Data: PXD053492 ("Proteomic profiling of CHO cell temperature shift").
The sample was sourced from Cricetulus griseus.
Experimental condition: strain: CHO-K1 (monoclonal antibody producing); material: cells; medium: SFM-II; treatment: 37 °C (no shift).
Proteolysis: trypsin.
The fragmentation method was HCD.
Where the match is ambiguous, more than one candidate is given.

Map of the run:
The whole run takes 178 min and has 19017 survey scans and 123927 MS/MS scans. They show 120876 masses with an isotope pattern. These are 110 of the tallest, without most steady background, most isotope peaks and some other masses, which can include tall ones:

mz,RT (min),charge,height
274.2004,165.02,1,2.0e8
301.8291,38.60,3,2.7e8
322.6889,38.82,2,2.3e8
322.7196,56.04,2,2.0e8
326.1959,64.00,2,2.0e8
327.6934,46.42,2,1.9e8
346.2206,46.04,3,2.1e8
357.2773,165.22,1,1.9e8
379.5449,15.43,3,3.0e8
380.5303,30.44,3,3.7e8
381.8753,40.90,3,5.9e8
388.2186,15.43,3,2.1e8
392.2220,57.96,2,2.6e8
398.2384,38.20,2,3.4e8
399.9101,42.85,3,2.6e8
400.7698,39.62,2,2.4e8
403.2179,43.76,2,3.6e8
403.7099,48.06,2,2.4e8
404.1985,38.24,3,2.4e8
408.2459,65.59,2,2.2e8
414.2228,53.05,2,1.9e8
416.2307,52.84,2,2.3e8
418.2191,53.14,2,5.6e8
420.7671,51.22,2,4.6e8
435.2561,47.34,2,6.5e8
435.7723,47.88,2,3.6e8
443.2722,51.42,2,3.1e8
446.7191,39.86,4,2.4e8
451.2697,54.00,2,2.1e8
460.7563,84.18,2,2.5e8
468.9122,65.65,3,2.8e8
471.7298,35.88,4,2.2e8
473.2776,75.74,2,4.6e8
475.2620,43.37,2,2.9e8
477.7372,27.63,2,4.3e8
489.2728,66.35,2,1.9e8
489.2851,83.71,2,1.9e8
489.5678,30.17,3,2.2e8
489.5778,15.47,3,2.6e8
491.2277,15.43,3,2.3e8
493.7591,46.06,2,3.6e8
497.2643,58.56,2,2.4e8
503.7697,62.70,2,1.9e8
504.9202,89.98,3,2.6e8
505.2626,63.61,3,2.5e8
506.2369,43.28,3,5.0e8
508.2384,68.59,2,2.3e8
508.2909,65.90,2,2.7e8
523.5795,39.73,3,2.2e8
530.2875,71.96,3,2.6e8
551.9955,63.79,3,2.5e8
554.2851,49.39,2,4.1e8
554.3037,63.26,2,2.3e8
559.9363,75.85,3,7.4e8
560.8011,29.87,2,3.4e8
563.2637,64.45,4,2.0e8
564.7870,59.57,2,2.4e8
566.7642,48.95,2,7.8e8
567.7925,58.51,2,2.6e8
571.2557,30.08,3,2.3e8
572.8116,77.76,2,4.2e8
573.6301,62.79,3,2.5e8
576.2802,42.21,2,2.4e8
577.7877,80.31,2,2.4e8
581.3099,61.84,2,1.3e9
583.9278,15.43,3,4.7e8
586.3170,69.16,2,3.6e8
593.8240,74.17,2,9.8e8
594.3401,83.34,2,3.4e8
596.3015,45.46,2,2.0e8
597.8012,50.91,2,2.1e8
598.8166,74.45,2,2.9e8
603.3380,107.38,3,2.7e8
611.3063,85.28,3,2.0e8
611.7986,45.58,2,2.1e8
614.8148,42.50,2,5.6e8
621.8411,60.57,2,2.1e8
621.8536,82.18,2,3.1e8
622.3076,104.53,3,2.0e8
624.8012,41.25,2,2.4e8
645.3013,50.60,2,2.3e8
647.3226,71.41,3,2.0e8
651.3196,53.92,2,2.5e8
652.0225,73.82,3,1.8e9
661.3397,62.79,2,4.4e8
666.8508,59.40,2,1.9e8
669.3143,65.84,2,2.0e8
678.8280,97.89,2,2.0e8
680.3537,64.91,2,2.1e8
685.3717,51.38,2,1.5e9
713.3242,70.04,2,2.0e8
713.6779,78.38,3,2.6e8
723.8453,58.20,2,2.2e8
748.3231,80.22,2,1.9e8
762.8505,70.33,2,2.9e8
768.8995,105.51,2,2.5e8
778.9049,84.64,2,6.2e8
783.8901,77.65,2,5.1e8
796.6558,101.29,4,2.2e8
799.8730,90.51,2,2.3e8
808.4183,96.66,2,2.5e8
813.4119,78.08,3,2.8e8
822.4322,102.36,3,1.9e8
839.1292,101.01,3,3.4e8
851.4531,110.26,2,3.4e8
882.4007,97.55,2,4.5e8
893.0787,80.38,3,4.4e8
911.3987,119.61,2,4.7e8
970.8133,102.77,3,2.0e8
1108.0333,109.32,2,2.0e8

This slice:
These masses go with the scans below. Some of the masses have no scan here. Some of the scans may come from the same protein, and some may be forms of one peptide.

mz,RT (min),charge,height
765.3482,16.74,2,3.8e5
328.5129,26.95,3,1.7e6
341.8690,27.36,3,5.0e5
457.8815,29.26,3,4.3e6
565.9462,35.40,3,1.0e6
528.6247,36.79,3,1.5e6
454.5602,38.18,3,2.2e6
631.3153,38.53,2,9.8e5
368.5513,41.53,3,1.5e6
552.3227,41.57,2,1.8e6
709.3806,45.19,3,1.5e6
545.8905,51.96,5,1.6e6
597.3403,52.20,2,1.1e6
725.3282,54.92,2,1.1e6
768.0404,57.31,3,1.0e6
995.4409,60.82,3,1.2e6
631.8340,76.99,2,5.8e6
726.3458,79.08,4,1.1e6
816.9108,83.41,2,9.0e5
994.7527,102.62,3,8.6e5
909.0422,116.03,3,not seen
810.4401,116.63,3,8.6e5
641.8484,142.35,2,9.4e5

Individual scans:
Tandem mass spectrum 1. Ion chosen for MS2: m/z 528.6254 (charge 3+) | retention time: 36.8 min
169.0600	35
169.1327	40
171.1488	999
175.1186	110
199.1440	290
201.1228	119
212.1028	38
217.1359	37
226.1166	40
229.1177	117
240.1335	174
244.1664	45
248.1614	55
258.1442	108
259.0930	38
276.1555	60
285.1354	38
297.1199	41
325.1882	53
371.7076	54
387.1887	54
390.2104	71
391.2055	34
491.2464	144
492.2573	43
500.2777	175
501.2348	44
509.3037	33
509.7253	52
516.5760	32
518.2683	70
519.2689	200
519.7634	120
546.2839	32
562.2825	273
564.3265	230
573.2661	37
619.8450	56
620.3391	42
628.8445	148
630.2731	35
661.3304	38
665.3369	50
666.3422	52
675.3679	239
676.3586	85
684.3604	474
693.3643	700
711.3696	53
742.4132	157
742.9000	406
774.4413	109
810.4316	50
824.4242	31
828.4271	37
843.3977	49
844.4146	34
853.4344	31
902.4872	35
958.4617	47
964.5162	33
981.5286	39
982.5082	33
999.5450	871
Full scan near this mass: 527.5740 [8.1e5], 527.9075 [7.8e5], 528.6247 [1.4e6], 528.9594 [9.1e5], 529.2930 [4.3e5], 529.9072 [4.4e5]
Marked peaks: y(2) +EK 276.1555 | y(4) +SQ 491.2464 | y(5) +A 562.2825 | y(6) +I 675.3679 | y(7) +V 774.4413 | y(8) +Q 902.4872 | y(9) +P 999.5450 | y(9)++ 500.2777 | y(10)++ +K 564.3265 | y(11)++ +E 628.8445 | y(12)++ +E 693.3643 | y(13)++ +V 742.9000 | b(2) +VV 199.1440 | b(7) 810.4316 | y(2)-H2O 258.1442 | y(3)-NH3 387.1887 | y(9)-H2O 981.5286 | y(9)-NH3 982.5082 | y(11)-H2O++ 619.8450 | y(11)-NH3++ 620.3391 | y(12)-H2O++ 684.3604 | a(2) 171.1488 | int. VE-CO 201.1228 | int. PQ 226.1166 | int. VE 229.1177 | int. EE 259.0930 | int. PQV 325.1882
Candidates, best first:
1) VVEEKPQVIASQEK (confidence 0.99)
From: Apoptotic chromatin condensation inducer in the nucleus (Acin1, A0A9J7F2V6)

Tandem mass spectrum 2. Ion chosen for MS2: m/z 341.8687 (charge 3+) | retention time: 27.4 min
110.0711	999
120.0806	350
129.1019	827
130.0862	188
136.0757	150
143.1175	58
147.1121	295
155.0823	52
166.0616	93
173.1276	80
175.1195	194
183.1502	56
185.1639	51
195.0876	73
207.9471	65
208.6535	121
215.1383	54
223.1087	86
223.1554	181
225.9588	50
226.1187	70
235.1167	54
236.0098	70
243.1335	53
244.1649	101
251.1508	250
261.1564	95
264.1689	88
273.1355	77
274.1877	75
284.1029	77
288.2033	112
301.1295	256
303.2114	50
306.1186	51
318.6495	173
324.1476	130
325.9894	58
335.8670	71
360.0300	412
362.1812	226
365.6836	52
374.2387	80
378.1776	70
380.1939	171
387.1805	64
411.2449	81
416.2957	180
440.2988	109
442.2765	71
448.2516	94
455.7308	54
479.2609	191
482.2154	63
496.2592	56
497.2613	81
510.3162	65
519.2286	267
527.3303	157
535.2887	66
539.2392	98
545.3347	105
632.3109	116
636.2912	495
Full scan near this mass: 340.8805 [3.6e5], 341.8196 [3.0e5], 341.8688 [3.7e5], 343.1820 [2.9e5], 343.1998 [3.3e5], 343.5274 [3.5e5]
Marked peaks: y(1) +K 147.1121 | y(2) +R 303.2114 | y(3) +L 416.2957 | y(3)++ 208.6535 | y(4) +E 545.3347 | b(2) +HI 251.1508 | b(3) +E 380.1939 | b(4) +V 479.2609 | y(1)-H2O 129.1019 | y(1)-NH3 130.0862 | y(4)-H2O 527.3303 | y(4)-H2O++ 264.1689 | b(3)-H2O 362.1812 | a(2) 223.1554 | precursor-H2O+++ 335.8670 | imm(H) 110.0711
Candidates, best first:
1) HIEVELRK (confidence 0.99)
From: Nucleolar protein 11 isoform X5 (Nol11, A0A9J7GB79)

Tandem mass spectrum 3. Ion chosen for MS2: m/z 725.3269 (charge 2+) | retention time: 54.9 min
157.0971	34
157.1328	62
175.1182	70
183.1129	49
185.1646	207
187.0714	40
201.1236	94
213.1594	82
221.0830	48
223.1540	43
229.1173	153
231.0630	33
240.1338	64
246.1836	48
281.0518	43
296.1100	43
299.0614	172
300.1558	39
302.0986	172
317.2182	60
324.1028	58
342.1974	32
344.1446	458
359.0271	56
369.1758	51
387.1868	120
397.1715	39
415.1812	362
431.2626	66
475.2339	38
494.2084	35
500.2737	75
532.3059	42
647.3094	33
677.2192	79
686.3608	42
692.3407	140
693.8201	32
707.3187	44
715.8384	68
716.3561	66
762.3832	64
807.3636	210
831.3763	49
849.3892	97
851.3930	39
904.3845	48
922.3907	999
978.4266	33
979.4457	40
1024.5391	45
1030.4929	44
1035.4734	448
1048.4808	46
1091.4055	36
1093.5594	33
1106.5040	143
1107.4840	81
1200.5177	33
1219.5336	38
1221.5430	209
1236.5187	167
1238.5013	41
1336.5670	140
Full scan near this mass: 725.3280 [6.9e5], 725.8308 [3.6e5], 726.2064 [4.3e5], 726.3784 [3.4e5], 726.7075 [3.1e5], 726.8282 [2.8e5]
Marked peaks: y(2) +VK 246.1836 | y(3) +A 317.2182 | y(4) +N 431.2626 | y(5) +T 532.3059 | y(6) +C[+57.0215] 692.3407 | y(7) +D 807.3636 | y(8) +D 922.3907 | y(9) +I 1035.4734 | y(10) +A 1106.5040 | y(11) +D 1221.5430 | y(12) +D 1336.5670 | b(2) +LD 229.1173 | b(3) +D 344.1446 | b(4) +A 415.1812 | y(8)-H2O 904.3845 | b(4)-H2O 397.1715 | a(2) 201.1236 | a(4) 387.1868 | int. DA 187.0714 | int. DD 231.0630 | int. DAI 300.1558 | int. DDA 302.0986
Candidates, best first:
1) LDDAIDDC[+57.0215]TNAVK (confidence 0.99)
From: DnaJ homolog subfamily C member 7 (Dnajc7, A0A8C2MY28)

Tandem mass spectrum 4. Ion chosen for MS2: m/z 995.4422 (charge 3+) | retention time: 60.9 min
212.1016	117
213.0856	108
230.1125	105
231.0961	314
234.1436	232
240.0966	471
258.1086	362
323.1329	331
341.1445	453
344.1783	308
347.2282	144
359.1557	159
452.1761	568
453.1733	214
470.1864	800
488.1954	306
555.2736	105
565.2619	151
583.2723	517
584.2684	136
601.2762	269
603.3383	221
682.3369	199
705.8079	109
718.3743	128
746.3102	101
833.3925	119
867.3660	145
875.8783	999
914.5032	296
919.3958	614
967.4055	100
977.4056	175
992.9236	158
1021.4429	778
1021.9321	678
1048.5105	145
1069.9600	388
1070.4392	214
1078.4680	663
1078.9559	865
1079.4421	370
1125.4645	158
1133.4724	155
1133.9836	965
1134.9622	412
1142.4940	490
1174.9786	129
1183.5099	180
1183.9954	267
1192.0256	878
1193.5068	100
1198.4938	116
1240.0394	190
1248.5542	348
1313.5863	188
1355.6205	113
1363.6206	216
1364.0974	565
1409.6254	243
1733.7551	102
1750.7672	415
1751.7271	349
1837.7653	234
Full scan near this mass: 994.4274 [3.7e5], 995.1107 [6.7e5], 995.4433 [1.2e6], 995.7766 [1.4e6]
Marked peaks: y(2) +SK 234.1436 | y(3) +L 347.2282 | y(5) +QQ 603.3383 | y(6) +D 718.3743 | y(7) +D 833.3925 | y(9) +SK 1048.5105 | y(12) +NSC[+57.0215] 1409.6254 | y(15) +PED 1750.7672 | y(15)++ 875.8783 | y(16) +S 1837.7653 | y(16)++ 919.3958 | y(17)++ +F 992.9236 | y(18)++ +G 1021.4429 | y(19)++ +N 1078.4680 | y(20)++ +Q 1142.4940 | y(21)++ +V 1192.0256 | y(22)++ +I 1248.5542 | y(24)++ +TE 1363.6206 | b(2) +EQ 258.1086 | b(3) +T 359.1557 | b(4) +E 488.1954 | b(5) +I 601.2762 | b(20)++ 1133.4724 | y(15)-NH3 1733.7551 | y(15)-NH3++ 867.3660 | y(19)-NH3++ 1069.9600 | y(20)-NH3++ 1133.9836 | y(21)-NH3++ 1183.5099 | y(22)-NH3++ 1240.0394 | b(2)-H2O 240.0966 | b(3)-H2O 341.1445 | b(4)-H2O 470.1864 | b(5)-H2O 583.2723 | b(6)-H2O 682.3369 | b(12)-NH3 1313.5863 | a(2) 230.1125 | int. TE-H2O 213.0856 | int. TE 231.0961 | int. TEI 344.1783
Candidates, best first:
1) EQTEIVQNGFSPEDNSC[+57.0215]SKDDQQLSK selected as M+1 (confidence 0.99)
From: Nucleolar protein 11 isoform X5 (Nol11, A0A9J7GB79)

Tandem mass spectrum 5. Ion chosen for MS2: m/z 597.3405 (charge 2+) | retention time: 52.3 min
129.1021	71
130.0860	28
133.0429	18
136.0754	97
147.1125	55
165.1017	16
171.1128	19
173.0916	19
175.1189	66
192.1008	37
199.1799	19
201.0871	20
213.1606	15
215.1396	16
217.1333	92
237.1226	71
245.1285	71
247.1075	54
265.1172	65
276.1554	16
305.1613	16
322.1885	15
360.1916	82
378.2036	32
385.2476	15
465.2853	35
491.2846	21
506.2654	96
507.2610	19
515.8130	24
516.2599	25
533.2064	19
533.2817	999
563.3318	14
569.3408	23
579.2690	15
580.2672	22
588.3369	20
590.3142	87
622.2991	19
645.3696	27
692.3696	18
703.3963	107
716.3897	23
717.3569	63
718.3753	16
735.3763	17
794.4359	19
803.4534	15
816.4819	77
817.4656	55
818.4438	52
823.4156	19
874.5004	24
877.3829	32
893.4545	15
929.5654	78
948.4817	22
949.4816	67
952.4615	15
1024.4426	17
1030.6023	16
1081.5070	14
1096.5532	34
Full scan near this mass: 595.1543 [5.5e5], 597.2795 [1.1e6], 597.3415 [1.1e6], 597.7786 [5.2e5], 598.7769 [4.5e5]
Marked peaks: y(1) +K 147.1125 | y(2) +E 276.1554 | y(5) +GKE 590.3142 | y(6) +L 703.3963 | y(7) +L 816.4819 | y(8) +L 929.5654 | y(8)++ 465.2853 | y(9) +T 1030.6023 | y(9)++ 515.8130 | b(2) +YT 265.1172 | b(3) +L 378.2036 | b(4) +L 491.2846 | y(1)-H2O 129.1021 | y(1)-NH3 130.0860 | y(4)-NH3 516.2599 | b(2)-H2O 247.1075 | b(3)-H2O 360.1916 | a(2) 237.1226 | precursor-H2O++ 588.3369 | imm(Y) 136.0754
Candidates, best first:
1) YTLLLGKEEK (confidence 0.99)
From: Nucleolar protein 11 isoform X5 (Nol11, A0A9J7GB79)

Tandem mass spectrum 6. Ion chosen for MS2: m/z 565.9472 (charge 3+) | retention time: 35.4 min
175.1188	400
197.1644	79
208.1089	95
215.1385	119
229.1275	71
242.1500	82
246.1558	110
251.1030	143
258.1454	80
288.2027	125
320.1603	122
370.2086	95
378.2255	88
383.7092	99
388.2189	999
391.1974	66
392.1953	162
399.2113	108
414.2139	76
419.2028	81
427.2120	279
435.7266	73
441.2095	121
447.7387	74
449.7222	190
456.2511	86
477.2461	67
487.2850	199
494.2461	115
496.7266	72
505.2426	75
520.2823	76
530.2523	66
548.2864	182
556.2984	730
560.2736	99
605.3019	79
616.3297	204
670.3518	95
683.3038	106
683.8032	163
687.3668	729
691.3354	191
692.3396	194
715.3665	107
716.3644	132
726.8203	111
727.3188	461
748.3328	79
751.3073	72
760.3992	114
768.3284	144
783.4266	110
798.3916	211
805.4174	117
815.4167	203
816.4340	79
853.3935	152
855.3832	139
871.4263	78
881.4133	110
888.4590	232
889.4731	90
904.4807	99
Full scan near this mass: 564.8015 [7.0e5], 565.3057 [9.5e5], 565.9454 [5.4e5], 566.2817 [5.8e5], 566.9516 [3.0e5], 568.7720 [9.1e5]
Marked peaks: y(4) 388.2189 | y(5) +V 487.2850 | y(6) +E 616.3297 | y(7) +A 687.3668 | b(6) 768.3284 | b(7) +L 881.4133 | b(7)++ 441.2095 | b(8)++ +Q 505.2426 | y(4)-H2O 370.2086 | y(8)-NH3 798.3916 | y(8)-H2O++ 399.2113 | b(6)-H3PO4 670.3518 | b(6)-NH3 751.3073 | b(8)-H3PO4++ 456.2511 | b(8)-NH3++ 496.7266 | precursor-NH3+++ 560.2736 | int. LQ 242.1500
Candidates, best first:
1) KKS[+79.9663]ETNLQAEVPGSK (confidence 0.75)
2) KKSET[+79.9663]NLQAEVPGSK (confidence 0.05)
3) other (confidence 0.20)
From: Nucleolar protein 11 isoform X5 (Nol11, A0A9J7GB79), if the peptide is right

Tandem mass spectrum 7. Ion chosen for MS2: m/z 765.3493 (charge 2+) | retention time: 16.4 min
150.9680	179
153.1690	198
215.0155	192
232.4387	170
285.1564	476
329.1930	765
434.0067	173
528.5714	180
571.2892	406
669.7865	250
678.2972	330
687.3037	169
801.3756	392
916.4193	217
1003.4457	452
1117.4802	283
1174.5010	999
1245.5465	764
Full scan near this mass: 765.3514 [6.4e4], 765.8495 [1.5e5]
Marked peaks: y(3) +PGR 329.1930 | y(6) +GGQ 571.2892 | y(8) +TE 801.3756 | y(9) +D 916.4193 | y(10) +S 1003.4457 | y(11) +N 1117.4802 | y(12) +G 1174.5010 | y(13) +A 1245.5465 | y(14)++ +Q 687.3037 | b(3) +GVQ 285.1564 | y(14)-H2O++ 678.2972
Candidates, best first:
1) GVQAGNSDTEGGQPGR (confidence 0.99)
From: Apoptotic chromatin condensation inducer in the nucleus (Acin1, A0A9J7F2V6)

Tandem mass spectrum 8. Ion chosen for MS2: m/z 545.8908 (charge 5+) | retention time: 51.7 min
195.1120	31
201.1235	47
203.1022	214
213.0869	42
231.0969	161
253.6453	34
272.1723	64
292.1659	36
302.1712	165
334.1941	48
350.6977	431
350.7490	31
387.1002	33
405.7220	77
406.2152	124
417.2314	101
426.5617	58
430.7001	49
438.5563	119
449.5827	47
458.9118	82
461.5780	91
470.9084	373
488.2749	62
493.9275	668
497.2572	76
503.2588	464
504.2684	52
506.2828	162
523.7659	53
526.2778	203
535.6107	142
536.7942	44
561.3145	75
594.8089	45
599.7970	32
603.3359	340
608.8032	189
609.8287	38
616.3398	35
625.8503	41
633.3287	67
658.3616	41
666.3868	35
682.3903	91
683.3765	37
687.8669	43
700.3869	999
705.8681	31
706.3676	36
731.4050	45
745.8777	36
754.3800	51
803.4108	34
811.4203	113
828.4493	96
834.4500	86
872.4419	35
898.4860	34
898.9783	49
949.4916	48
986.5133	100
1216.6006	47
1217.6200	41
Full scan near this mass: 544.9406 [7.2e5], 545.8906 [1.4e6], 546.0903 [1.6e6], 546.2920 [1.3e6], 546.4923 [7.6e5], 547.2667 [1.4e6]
Marked peaks: y(2) +PR 272.1723 | y(4) +PH 506.2828 | y(4)++ 253.6453 | y(5) +P 603.3359 | y(5)++ 302.1712 | y(6) +P 700.3869 | y(6)++ 350.6977 | y(7) +Q 828.4493 | y(10)++ +PPV 561.3145 | y(12)++ +PP 658.3616 | b(2) +TE 231.0969 | b(11) 1216.6006 | b(11)++ 608.8032 | b(12)+++ +P 438.5563 | b(13)++ +P 705.8681 | b(13)+++ 470.9084 | b(14)++ +P 754.3800 | b(14)+++ 503.2588 | b(15)+++ +P 535.6107 | b(18)++ +PPV 949.4916 | b(18)+++ 633.3287 | y(4)-H2O 488.2749 | y(7)-NH3 811.4203 | y(9)-NH3++ 504.2684 | b(2)-H2O 213.0869 | b(11)-H2O++ 599.7970 | b(14)-NH3++ 745.8777 | a(2) 203.1022 | int. PP 195.1120 | int. PPP 292.1659 | int. PPPHP 526.2778 | int. PPPPVQ 616.3398 | b(13)++ M+1 706.3676
Candidates, best first:
1) TEEQGAPRPLHPPPPPPVQPPPHPR (confidence 0.90)
From: Apoptotic chromatin condensation inducer in the nucleus (Acin1, A0A9J7F2V6)

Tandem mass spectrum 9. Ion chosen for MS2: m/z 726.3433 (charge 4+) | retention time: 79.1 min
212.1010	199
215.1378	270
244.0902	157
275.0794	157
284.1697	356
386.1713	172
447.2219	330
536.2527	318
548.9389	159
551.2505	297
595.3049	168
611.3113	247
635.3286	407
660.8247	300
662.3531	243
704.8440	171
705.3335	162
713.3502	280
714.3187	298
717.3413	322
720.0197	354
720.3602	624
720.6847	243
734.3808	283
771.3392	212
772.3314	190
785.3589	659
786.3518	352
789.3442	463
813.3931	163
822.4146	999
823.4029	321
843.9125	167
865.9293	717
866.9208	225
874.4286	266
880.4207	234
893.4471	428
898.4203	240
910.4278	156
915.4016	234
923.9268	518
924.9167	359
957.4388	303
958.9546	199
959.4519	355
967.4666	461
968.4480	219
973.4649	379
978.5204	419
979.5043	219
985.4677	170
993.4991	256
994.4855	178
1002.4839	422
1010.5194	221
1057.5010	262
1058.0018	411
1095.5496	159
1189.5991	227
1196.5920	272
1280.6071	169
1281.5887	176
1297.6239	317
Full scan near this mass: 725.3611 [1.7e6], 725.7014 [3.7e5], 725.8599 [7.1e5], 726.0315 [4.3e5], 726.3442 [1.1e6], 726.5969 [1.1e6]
Marked peaks: y(2) +HK 284.1697 | y(4) +HD 536.2527 | y(5) +V 635.3286 | y(6) +V 734.3808 | y(8) +YI 1010.5194 | y(10) +GE 1196.5920 | y(11) +T 1297.6239 | y(12)++ +Q 713.3502 | y(14)++ +NF 843.9125 | y(15)++ +C[+57.0215] 923.9268 | y(16)++ +V 973.4649 | y(18)++ +PA 1057.5010 | y(18)+++ 705.3335 | b(7) 789.3442 | b(9) +PA 957.4388 | y(8)-NH3 993.4991 | y(11)-NH3 1280.6071 | y(12)-NH3++ 704.8440 | y(15)-NH3++ 915.4016 | b(6)-H2O 611.3113 | b(7)-H2O 771.3392 | b(7)-NH3 772.3314 | y(18)++ M+1 1058.0018
Candidates, best first:
1) QGQTITC[+57.0215]PAVC[+57.0215]NFQTGEYIVVHDHK (confidence 0.90)
From: Nucleolar protein 11 isoform X5 (Nol11, A0A9J7GB79)

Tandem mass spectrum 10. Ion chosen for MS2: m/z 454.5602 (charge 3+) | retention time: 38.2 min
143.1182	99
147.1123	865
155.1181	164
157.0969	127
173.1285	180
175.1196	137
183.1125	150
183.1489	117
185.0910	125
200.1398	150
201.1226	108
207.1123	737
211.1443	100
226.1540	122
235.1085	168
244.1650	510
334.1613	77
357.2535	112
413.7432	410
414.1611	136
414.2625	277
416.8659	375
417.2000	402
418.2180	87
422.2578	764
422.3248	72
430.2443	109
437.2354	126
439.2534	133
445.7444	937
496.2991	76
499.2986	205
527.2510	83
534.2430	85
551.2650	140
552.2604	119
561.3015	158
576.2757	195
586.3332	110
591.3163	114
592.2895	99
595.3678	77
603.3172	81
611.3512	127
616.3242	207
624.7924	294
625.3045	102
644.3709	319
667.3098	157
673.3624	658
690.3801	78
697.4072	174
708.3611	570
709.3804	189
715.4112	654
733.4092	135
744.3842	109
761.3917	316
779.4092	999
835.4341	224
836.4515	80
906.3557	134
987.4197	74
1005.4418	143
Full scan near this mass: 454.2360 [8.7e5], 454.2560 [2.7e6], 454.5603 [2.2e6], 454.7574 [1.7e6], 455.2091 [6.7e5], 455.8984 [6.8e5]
Marked peaks: y(1) +K 147.1123 | y(2) +P 244.1650 | y(7) 835.4341 | y(7)++ 418.2180 | y(10)++ +SDN 576.2757 | y(11)++ +P 624.7924 | y(11)+++ 416.8659 | b(2) +IP 211.1443 | b(5) +SDN 527.2510 | y(2)-H2O 226.1540 | y(5)-H2O 591.3163 | a(2) 183.1489 | y(11)+++ M+1 417.2000
Candidates, best first:
1) IPSDNPEEHVPK (confidence 0.90)
From: Activity-dependent neuroprotector homeobox protein (Adnp, G3HEU6)

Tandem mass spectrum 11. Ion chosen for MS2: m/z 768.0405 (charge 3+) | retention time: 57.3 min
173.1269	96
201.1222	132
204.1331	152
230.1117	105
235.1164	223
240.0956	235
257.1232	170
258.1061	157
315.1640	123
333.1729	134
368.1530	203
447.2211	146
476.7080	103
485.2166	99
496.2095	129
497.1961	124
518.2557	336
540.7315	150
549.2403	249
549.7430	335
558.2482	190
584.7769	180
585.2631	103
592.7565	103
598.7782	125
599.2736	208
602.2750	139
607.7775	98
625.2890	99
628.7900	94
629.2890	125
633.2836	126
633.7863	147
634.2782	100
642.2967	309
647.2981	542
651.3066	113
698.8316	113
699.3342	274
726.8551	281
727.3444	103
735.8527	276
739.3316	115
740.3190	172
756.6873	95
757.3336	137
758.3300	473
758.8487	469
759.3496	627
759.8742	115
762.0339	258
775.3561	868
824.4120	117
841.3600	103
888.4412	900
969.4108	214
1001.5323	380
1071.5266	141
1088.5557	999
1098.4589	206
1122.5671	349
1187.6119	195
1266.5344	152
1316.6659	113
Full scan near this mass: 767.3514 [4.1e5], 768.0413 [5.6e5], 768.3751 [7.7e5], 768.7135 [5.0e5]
Marked peaks: y(2) +GK 204.1331 | y(3) +E 333.1729 | y(4) +N 447.2211 | y(5) +A 518.2557 | y(6) +E 647.2981 | y(7) +Q 775.3561 | y(8) +L 888.4412 | y(9) +L 1001.5323 | y(10) +S 1088.5557 | y(11) +V 1187.6119 | y(12) +E 1316.6659 | b(2) +QQ 257.1232 | b(6) 757.3336 | b(9)++ +TQE 558.2482 | b(10)++ +V 607.7775 | b(11)++ +S 651.3066 | y(3)-H2O 315.1640 | y(6)-H2O 629.2890 | y(7)-NH3 758.3300 | y(10)-NH3 1071.5266 | b(2)-NH3 240.0956 | b(3)-NH3 368.1530 | b(4)-H2O 496.2095 | b(4)-NH3 497.1961 | b(5)-NH3 625.2890 | b(6)-H2O 739.3316 | b(6)-NH3 740.3190 | b(7)-NH3 841.3600 | b(8)-NH3 969.4108 | b(8)-NH3++ 485.2166 | b(9)-NH3 1098.4589 | b(9)-H2O++ 549.2403 | b(9)-NH3++ 549.7430 | b(10)-H2O++ 598.7782 | b(10)-NH3++ 599.2736 | b(11)-H2O++ 642.2967 | b(12)-H2O++ 698.8316 | b(12)-NH3++ 699.3342 | precursor-H2O+++ 762.0339 | int. SL-CO 173.1269 | int. SL 201.1222 | int. TQ 230.1117 | int. QE 258.1061
Candidates, best first:
1) QQQEKDTQEVSLLQEANEGK (confidence 0.99)
From: Apoptotic chromatin condensation inducer in the nucleus (Acin1, A0A9J7F2V6)

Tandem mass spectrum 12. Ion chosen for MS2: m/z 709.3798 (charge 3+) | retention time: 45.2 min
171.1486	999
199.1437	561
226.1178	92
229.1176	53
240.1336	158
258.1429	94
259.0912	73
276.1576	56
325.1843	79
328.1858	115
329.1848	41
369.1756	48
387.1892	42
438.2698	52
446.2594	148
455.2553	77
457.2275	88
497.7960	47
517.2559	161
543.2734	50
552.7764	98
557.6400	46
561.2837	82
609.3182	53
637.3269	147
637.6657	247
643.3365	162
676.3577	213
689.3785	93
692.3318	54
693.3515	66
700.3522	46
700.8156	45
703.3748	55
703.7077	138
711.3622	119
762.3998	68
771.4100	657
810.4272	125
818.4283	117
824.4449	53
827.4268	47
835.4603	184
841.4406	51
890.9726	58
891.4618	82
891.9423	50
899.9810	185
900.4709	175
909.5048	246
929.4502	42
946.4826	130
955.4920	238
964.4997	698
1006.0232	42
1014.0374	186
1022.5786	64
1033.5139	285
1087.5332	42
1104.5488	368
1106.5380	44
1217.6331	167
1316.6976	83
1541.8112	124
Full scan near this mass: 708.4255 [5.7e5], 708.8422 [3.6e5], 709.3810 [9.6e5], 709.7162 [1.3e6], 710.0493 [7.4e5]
Against scan 1, this peptide measures about 542.26 Da heavier. Shared peaks include that scan's b(2), b(7) and y(2). Shifted by that mass: that scan's y(4) to 1033.5139 (y(9) here), y(5) to 1104.5488 (y(10) here), y(6) to 1217.6331 (y(11) here), y(7) to 1316.6976 (y(12) here), y(9) to 1541.8112 (y(14) here).
Marked peaks: y(2) +EK 276.1576 | y(4) +GL 446.2594 | y(5) +D 561.2837 | y(6) +K 689.3785 | y(7) +E 818.4283 | y(8) +Q 946.4826 | y(9) +S 1033.5139 | y(9)++ 517.2559 | y(10) +A 1104.5488 | y(10)++ 552.7764 | y(11) +I 1217.6331 | y(11)++ 609.3182 | y(12) +V 1316.6976 | y(14) +PQ 1541.8112 | y(14)++ 771.4100 | y(15)++ +K 835.4603 | y(16)++ +E 899.9810 | y(17)++ +E 964.4997 | y(17)+++ 643.3365 | y(18)++ +V 1014.0374 | y(18)+++ 676.3577 | b(2) +VV 199.1437 | b(3) +E 328.1858 | b(4) +E 457.2275 | b(7) +KPQ 810.4272 | b(8) +V 909.5048 | b(8)++ 455.2553 | b(9) +I 1022.5786 | y(2)-H2O 258.1429 | y(5)-H2O 543.2734 | y(8)-NH3 929.4502 | y(10)-NH3 1087.5332 | y(14)-H2O++ 762.3998 | y(16)-H2O++ 890.9726 | y(16)-NH3++ 891.4618 | y(17)-H2O++ 955.4920 | a(2) 171.1486 | precursor-H2O+++ 703.3748 | precursor-NH3+++ 703.7077 | int. PQ 226.1178 | int. VE 229.1176 | int. EE 259.0912 | int. PQV 325.1843 | int. EEK-H2O 369.1756 | int. EEK 387.1892 | int. PQVI 438.2698
Candidates, best first:
1) VVEEKPQVIASQEKDGLEK (confidence 0.99)
From: Apoptotic chromatin condensation inducer in the nucleus (Acin1, A0A9J7F2V6)

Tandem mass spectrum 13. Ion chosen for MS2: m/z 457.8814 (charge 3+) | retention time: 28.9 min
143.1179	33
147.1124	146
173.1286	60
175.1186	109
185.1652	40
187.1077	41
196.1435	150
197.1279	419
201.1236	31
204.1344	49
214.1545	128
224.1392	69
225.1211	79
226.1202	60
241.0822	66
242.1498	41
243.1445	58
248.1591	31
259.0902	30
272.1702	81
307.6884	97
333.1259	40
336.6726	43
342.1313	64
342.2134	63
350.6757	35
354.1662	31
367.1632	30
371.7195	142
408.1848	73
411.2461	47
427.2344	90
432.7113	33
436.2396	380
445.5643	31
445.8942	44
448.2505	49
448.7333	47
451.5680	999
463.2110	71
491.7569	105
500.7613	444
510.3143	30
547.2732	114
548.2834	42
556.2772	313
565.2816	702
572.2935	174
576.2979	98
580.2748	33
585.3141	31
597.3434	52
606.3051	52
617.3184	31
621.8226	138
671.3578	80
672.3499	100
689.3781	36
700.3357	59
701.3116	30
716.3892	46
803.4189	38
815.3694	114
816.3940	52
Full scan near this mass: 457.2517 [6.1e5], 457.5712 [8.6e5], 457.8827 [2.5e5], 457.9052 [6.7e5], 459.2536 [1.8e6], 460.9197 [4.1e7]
Marked peaks: y(1) +K 147.1124 | y(4) +DNS 463.2110 | y(5) +L 576.2979 | y(6) +I 689.3781 | y(7) +N 803.4189 | y(11)++ 606.3051 | b(6)++ 342.1313 | y(6)-NH3 672.3499 | b(6)-H2O++ 333.1259
Candidates, best first:
1) C[+57.0215]PSSHNILDNSK (confidence 0.90)
From: 5'-nucleotidase (Nt5c3b, G3HLV2)

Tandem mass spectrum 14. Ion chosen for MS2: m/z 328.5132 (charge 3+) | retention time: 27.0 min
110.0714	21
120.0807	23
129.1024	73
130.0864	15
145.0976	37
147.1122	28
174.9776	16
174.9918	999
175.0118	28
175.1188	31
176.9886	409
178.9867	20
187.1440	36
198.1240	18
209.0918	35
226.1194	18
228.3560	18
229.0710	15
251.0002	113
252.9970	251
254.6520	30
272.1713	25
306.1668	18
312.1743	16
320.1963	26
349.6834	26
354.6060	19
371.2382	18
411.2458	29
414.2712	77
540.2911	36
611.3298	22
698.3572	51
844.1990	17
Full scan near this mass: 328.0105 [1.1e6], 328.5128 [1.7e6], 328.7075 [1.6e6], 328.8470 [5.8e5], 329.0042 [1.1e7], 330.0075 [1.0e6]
Marked peaks: y(1) +R 175.1188 | y(2) +H 312.1743 | y(3) +V 411.2458 | y(4) +E 540.2911 | y(5) +A 611.3298 | y(5)++ 306.1668 | y(6) +S 698.3572 | y(6)++ 349.6834 | a(2) 145.0976 | imm(H) 110.0714
Candidates, best first:
1) ATLSAEVHR (confidence 0.90)
From: Nucleolar protein 11 isoform X5 (Nol11, A0A9J7GB79)

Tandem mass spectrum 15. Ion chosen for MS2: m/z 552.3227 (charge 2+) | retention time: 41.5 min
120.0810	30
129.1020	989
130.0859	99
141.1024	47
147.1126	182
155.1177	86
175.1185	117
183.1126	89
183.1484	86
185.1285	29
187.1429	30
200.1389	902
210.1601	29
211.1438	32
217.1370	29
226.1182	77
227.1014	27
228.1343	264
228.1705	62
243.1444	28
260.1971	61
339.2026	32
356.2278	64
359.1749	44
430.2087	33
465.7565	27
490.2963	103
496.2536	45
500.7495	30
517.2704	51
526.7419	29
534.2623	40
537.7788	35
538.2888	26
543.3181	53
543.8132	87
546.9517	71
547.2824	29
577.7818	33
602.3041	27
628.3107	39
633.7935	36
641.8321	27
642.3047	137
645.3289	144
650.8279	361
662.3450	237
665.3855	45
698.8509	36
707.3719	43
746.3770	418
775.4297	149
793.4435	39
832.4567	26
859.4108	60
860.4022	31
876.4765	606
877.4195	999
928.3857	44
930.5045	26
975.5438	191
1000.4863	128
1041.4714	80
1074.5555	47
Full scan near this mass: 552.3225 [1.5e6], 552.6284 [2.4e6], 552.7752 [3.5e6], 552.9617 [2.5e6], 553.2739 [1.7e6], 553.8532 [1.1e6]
Marked peaks: y(1) +R 175.1185 | y(4) +TLT 490.2963 | y(6) +GD 662.3450 | y(7) +L 775.4297 | y(8) +T 876.4765 | y(9) +V 975.5438 | b(2) +KV 228.1705 | b(2)-H2O 210.1601 | b(2)-NH3 211.1438 | precursor-H2O++ 543.3181 | precursor-NH3++ 543.8132
Candidates, best first:
1) KVTLGDTLTR (confidence 0.99)
From: Apoptotic chromatin condensation inducer in the nucleus (Acin1, A0A9J7F2V6)
Apparently also in the isolation window: KNIPEGSHQYELLK [z=3] - y(1) 147.1126 | b(2) 243.1444 | y(2) 260.1971 | b(3) 356.2278 | y(5) 665.3855 | y(6) 793.4435 | y(7) 930.5045 | y(9) 1074.5555

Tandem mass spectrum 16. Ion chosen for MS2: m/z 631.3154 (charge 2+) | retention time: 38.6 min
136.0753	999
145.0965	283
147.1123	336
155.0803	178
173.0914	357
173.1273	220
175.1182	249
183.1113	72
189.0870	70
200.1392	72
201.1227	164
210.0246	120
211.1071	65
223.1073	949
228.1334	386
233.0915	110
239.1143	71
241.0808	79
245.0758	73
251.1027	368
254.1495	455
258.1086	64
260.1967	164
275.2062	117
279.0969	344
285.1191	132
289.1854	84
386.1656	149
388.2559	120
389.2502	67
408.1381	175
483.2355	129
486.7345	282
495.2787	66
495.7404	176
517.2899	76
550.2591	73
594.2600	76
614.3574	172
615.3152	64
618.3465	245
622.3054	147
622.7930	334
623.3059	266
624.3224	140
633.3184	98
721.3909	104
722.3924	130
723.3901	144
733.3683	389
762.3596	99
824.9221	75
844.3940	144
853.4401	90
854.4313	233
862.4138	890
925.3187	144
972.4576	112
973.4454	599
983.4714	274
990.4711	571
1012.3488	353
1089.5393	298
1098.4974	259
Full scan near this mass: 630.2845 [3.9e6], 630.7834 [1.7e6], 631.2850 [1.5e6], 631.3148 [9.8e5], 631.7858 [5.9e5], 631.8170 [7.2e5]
Marked peaks: y(1) +K 147.1123 | y(2) +L 260.1967 | y(3) +Q 388.2559 | y(4) +E 517.2899 | y(5) +T 618.3465 | y(6) +D 733.3683 | y(7) +E 862.4138 | y(8) +Q 990.4711 | y(8)++ 495.7404 | y(9) +V 1089.5393 | b(2) +AT 173.0914 | y(7)-H2O 844.3940 | y(8)-H2O 972.4576 | y(8)-NH3 973.4454 | y(8)-H2O++ 486.7345 | b(2)-H2O 155.0803 | b(3)-H2O 254.1495 | b(10)-NH3 1098.4974 | a(2) 145.0965 | precursor-H2O++ 622.3054 | int. TV-CO 173.1273 | int. TV-H2O 183.1113 | int. VQ-CO 200.1392 | int. TV 201.1227 | int. VQ 228.1334 | int. ED 245.0758 | int. QE 258.1086
Candidates, best first:
1) ATVQEDTEQLK (confidence 0.99)
From: Activity-dependent neuroprotector homeobox protein (Adnp, G3HEU6)

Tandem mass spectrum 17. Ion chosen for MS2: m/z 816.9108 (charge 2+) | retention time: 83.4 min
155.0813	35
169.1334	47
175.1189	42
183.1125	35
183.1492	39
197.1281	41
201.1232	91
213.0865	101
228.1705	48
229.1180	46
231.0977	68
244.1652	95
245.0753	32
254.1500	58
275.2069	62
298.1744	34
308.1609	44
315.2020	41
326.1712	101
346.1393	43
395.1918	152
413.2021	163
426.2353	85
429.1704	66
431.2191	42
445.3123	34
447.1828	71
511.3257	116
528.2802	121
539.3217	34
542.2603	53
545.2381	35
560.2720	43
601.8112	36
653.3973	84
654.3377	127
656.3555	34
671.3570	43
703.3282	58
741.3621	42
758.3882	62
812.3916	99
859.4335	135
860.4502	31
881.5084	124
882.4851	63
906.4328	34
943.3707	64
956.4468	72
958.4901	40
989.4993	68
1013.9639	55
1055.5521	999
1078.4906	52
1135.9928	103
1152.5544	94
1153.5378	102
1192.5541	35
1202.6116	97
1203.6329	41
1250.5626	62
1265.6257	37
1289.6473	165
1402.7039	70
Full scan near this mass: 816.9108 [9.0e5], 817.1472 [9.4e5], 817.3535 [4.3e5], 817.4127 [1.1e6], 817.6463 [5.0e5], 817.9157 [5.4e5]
Marked peaks: y(2) +PK 244.1652 | y(3) +A 315.2020 | y(5) +PV 511.3257 | y(6) +C[+57.0215] 671.3570 | y(7) +S 758.3882 | y(8) +T 859.4335 | y(9) +V 958.4901 | y(10) +P 1055.5521 | y(10)++ 528.2802 | y(11) +F 1202.6116 | y(11)++ 601.8112 | y(12) +S 1289.6473 | b(2) +ET 231.0977 | b(4) +IS 431.2191 | y(3)-NH3 298.1744 | y(6)-NH3 654.3377 | y(7)-NH3 741.3621 | b(2)-H2O 213.0865 | b(3)-H2O 326.1712 | b(4)-H2O 413.2021 | b(5)-H2O 560.2720 | int. PV-CO 169.1334 | int. IS-H2O 183.1125 | int. PV 197.1281 | int. IS 201.1232 | int. PVTSC[+57.0215] 545.2381
Candidates, best first:
1) ETISFPVTSC[+57.0215]PVAPK (confidence 0.90)
From: Nucleolar protein 11 isoform X5 (Nol11, A0A9J7GB79)

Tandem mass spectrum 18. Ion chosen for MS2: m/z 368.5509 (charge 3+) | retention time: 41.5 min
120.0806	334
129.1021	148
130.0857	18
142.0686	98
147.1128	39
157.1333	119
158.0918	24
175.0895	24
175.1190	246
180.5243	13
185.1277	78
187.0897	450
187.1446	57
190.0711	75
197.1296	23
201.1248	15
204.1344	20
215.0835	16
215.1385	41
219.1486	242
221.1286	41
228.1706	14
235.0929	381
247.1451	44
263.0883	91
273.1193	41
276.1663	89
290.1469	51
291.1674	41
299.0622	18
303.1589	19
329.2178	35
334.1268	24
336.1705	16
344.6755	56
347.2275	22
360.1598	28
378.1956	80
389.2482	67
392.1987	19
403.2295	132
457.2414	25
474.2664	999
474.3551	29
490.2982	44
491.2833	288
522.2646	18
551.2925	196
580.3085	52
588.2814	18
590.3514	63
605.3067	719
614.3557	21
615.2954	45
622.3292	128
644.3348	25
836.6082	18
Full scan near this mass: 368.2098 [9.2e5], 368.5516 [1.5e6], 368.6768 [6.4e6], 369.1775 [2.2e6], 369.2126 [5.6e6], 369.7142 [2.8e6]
The same neutral mass as scan 15, at another charge and at about the same time. The peaks in common include that scan's b(2), y(1) and y(4).
Marked peaks: y(1) +R 175.1190 | y(2) +T 276.1663 | y(3) +L 389.2482 | y(4) +T 490.2982 | b(2) +KV 228.1706 | b(3) +T 329.2178 | b(6) +LGD 614.3557 | y(1)-NH3 158.0918 | y(6)-H2O 644.3348
Candidates, best first:
1) KVTLGDTLTR (confidence 0.90)
From: Apoptotic chromatin condensation inducer in the nucleus (Acin1, A0A9J7F2V6)
Apparently also in the isolation window: FVLSSGK [z=2] - y(1) 147.1128 | y(2) 204.1344 | b(2) 247.1451 | y(3) 291.1674 | y(4) 378.1956 | y(5) 491.2833 | y(6) 590.3514

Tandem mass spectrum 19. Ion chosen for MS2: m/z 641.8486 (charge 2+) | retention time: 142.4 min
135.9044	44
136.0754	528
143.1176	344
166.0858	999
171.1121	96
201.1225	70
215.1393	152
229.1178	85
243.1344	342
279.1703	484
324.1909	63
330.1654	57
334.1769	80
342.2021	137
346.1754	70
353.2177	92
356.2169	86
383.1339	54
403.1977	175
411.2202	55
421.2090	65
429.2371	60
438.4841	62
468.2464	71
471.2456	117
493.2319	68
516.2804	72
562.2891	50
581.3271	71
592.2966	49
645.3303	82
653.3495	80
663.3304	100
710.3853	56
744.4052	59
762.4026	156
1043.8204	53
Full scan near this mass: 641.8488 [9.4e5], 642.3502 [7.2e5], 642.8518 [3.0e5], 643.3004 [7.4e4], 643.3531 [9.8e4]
Marked peaks: y(1) +F 166.0858 | y(2) +L 279.1703 | b(2) +GL 171.1121 | b(3) +Y 334.1769 | b(4) +S 421.2090 | b(6) +IE 663.3304 | b(7) +V 762.4026 | b(4)-H2O 403.1977 | b(5)-H2O 516.2804 | b(6)-H2O 645.3303 | b(7)-H2O 744.4052 | a(2) 143.1176 | int. SI 201.1225 | int. IE-CO 215.1393 | int. EV 229.1178 | int. IE 243.1344 | int. IEV-H2O 324.1909 | int. SIE 330.1654 | int. IEV 342.2021 | int. LEL 356.2169 | int. SIEV 429.2371 | int. EVLE 471.2456 | int. YSIE 493.2319 | imm(Y) 136.0754
Candidates, best first:
1) GLYSIEVLELF (confidence 0.99)
From: Nucleolar protein 11 isoform X5 (Nol11, A0A9J7GB79)

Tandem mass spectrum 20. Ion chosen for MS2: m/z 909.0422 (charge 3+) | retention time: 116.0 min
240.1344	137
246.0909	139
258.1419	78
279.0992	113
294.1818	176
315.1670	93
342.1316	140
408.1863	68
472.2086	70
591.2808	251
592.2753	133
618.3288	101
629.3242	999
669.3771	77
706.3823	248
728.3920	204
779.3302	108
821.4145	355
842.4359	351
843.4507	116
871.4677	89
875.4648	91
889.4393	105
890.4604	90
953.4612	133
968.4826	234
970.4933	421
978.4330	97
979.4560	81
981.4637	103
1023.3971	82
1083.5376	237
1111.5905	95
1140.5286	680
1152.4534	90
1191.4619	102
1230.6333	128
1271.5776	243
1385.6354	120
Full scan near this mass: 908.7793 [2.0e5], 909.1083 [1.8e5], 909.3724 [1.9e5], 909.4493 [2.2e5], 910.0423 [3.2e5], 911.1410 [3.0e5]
Marked peaks: y(2) +FK 294.1818 | y(6) 706.3823 | y(7) +D 821.4145 | y(8) +F 968.4826 | y(10) +GD 1140.5286 | y(11) +M 1271.5776 | y(12) +N 1385.6354 | b(2) +YD 279.0992 | b(7) 779.3302 | b(9) +DE 1023.3971 | b(10) +E 1152.4534 | y(5)-NH3 618.3288 | b(11)-H2O 1191.4619 | int. QDLD 472.2086
Candidates, best first:
1) YDSGQDLDEEGMNMGDFDANNIFK (confidence 0.90)
From: DnaJ homolog subfamily C member 7 (Dnajc7, A0A8C2MY28)

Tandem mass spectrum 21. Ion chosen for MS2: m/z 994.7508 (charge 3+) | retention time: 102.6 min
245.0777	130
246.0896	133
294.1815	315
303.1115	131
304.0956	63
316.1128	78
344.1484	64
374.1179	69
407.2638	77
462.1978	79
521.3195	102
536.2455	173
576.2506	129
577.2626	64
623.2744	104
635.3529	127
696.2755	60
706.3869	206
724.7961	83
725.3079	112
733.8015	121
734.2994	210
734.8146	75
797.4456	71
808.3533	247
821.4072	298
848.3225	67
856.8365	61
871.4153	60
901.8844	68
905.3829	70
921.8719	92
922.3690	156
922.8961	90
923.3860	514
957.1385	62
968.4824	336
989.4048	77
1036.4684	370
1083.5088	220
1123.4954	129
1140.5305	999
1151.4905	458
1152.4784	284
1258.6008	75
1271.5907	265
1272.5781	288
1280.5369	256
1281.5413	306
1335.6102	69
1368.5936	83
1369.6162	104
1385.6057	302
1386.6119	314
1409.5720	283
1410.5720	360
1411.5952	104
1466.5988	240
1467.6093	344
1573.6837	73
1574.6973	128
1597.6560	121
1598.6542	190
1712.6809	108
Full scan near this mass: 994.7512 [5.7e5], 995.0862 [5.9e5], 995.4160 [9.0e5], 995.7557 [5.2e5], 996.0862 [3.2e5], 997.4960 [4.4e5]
Against scan 20, the neutral mass is about 257.13 Da heavier. Recurring here: that scan's y(2), y(6), y(7), y(8), y(10), y(11) and y(12). Moved by the same mass: that scan's b(7) to 1036.4684 (b(9) here), b(9) to 1280.5369 (b(11) here), b(10) to 1409.5720 (b(12) here).
Marked peaks: y(2) +FK 294.1815 | y(3) +I 407.2638 | y(5) +NN 635.3529 | y(6) +A 706.3869 | y(7) +D 821.4072 | y(8) +F 968.4824 | y(9) +D 1083.5088 | y(10) +G 1140.5305 | y(11) +M 1271.5907 | y(12) +N 1385.6057 | y(14) +GM 1573.6837 | y(23)++ 1281.5413 | b(4) 536.2455 | b(5) +S 623.2744 | b(7) +GQ 808.3533 | b(8) +D 923.3860 | b(8)++ 462.1978 | b(9) +L 1036.4684 | b(10) +D 1151.4905 | b(10)++ 576.2506 | b(11) +E 1280.5369 | b(12) +E 1409.5720 | b(13) +G 1466.5988 | b(13)++ 733.8015 | b(14) +M 1597.6560 | b(16)++ +NM 921.8719 | y(10)-NH3 1123.4954 | y(12)-NH3 1368.5936 | b(8)-H2O 905.3829 | b(12)-H2O++ 696.2755 | b(13)-H2O++ 724.7961 | int. DE 245.0777 | int. MN 246.0896 | int. GMN 303.1115 | int. MGD 304.0956 | int. EEG 316.1128 | int. DEE 374.1179 | b(13)++ M+1 734.2994 | b(16)++ M+1 922.3690 | y(12) M+1 1386.6119 | b(12) M+1 1410.5720 | b(13) M+1 1467.6093 | y(14) M+1 1574.6973 | b(14) M+1 1598.6542
Candidates, best first:
1) TRYDSGQDLDEEGMNMGDFDANNIFK (confidence 0.99)
From: DnaJ homolog subfamily C member 7 (Dnajc7, A0A8C2MY28)

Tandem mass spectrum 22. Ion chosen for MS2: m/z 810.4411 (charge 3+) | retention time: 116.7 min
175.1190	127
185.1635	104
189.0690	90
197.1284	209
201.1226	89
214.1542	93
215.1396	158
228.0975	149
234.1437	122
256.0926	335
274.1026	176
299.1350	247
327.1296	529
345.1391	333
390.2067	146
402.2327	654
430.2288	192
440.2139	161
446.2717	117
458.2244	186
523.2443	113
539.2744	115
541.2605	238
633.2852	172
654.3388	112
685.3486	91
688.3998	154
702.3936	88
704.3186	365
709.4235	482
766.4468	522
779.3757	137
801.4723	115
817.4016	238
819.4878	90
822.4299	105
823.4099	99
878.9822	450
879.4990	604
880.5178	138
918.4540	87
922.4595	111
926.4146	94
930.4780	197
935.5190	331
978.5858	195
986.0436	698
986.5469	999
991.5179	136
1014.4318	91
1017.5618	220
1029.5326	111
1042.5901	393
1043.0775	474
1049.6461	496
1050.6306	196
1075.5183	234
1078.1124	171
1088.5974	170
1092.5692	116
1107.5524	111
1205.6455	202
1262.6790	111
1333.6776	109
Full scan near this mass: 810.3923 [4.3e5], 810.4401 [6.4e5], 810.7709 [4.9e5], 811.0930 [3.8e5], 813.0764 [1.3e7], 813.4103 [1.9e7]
Marked peaks: y(2) +SK 234.1437 | y(4) +PA 402.2327 | y(7) +PPL 709.4235 | y(8) +G 766.4468 | y(10) +VL 978.5858 | y(11) +A 1049.6461 | y(16)++ 822.4299 | y(17)++ +L 878.9822 | y(18)++ +I 935.5190 | y(19)++ +T 986.0436 | y(20)++ +L 1042.5901 | y(21)++ +A 1078.1124 | b(3) +N[+0.9840]GT 274.1026 | b(4) +A 345.1391 | b(5) +L 458.2244 | b(3)-H2O 256.0926 | b(4)-H2O 327.1296 | b(5)-H2O 440.2139 | b(6)-H2O 541.2605 | b(7)-H2O 654.3388 | b(16)-NH3++ 823.4099 | a(5) 430.2288 | int. LT-H2O 197.1284 | int. LT 215.1396 | y(19)++ M+1 986.5469
Candidates, best first:
1) N[+0.9840]GTALTILDQDHVAVLGPPLPASK selected as M+1 (confidence 0.90)
From: Nucleolar protein 11 isoform X5 (Nol11, A0A9J7GB79)

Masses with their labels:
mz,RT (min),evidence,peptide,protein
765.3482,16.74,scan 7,GVQAGNSDTEGGQPGR,Acin1
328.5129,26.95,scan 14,ATLSAEVHR,Nol11
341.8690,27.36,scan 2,HIEVELRK,Nol11
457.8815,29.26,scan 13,C[+57.0215]PSSHNILDNSK,Nt5c3b
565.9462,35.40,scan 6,KKS[+79.9663]ETNLQAEVPGSK (uncertain),"Nol11, if the peptide is right"
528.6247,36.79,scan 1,VVEEKPQVIASQEK,Acin1
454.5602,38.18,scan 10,IPSDNPEEHVPK,Adnp
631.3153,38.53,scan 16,ATVQEDTEQLK,Adnp
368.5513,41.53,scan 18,KVTLGDTLTR,Acin1
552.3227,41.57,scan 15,KVTLGDTLTR,Acin1
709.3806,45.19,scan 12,VVEEKPQVIASQEKDGLEK,Acin1
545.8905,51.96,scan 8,TEEQGAPRPLHPPPPPPVQPPPHPR,Acin1
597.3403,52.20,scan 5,YTLLLGKEEK,Nol11
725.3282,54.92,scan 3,LDDAIDDC[+57.0215]TNAVK,Dnajc7
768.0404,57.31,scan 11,QQQEKDTQEVSLLQEANEGK,Acin1
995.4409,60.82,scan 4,EQTEIVQNGFSPEDNSC[+57.0215]SKDDQQLSK selected as M+1,Nol11
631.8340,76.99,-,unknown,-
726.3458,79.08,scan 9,QGQTITC[+57.0215]PAVC[+57.0215]NFQTGEYIVVHDHK,Nol11
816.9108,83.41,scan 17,ETISFPVTSC[+57.0215]PVAPK,Nol11
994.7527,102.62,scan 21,TRYDSGQDLDEEGMNMGDFDANNIFK,Dnajc7
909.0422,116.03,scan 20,YDSGQDLDEEGMNMGDFDANNIFK,Dnajc7
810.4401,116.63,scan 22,N[+0.9840]GTALTILDQDHVAVLGPPLPASK selected as M+1,Nol11
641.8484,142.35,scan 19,GLYSIEVLELF,Nol11

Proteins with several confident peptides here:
- Scans 1, 7, 8, 11, 12, 15 and 18: 6 peptides of Apoptotic chromatin condensation inducer in the nucleus (Acin1, A0A9J7F2V6). These scans cover residues 321-339, 358-377, 834-849, 971-980 and 1109-1133 of its 1340 residues.
- Scans 2, 4, 5, 9, 14, 17, 19 and 22: 8 peptides of Nucleolar protein 11 isoform X5 (Nol11, A0A9J7GB79). These scans cover residues 70-94, 112-120, 201-210, 270-293, 420-427, 549-574, 582-596 and 722-732 of its 732 residues. Scan 6 may belong here too.
- Scans 3, 20 and 21: 3 peptides of DnaJ homolog subfamily C member 7 (Dnajc7, A0A8C2MY28). These scans cover residues 310-322 and 445-470 of its 494 residues.
- Scans 10 and 16: 2 peptides of Activity-dependent neuroprotector homeobox protein (Adnp, G3HEU6). These scans cover residues 902-913 and 1017-1027 of its 1102 residues.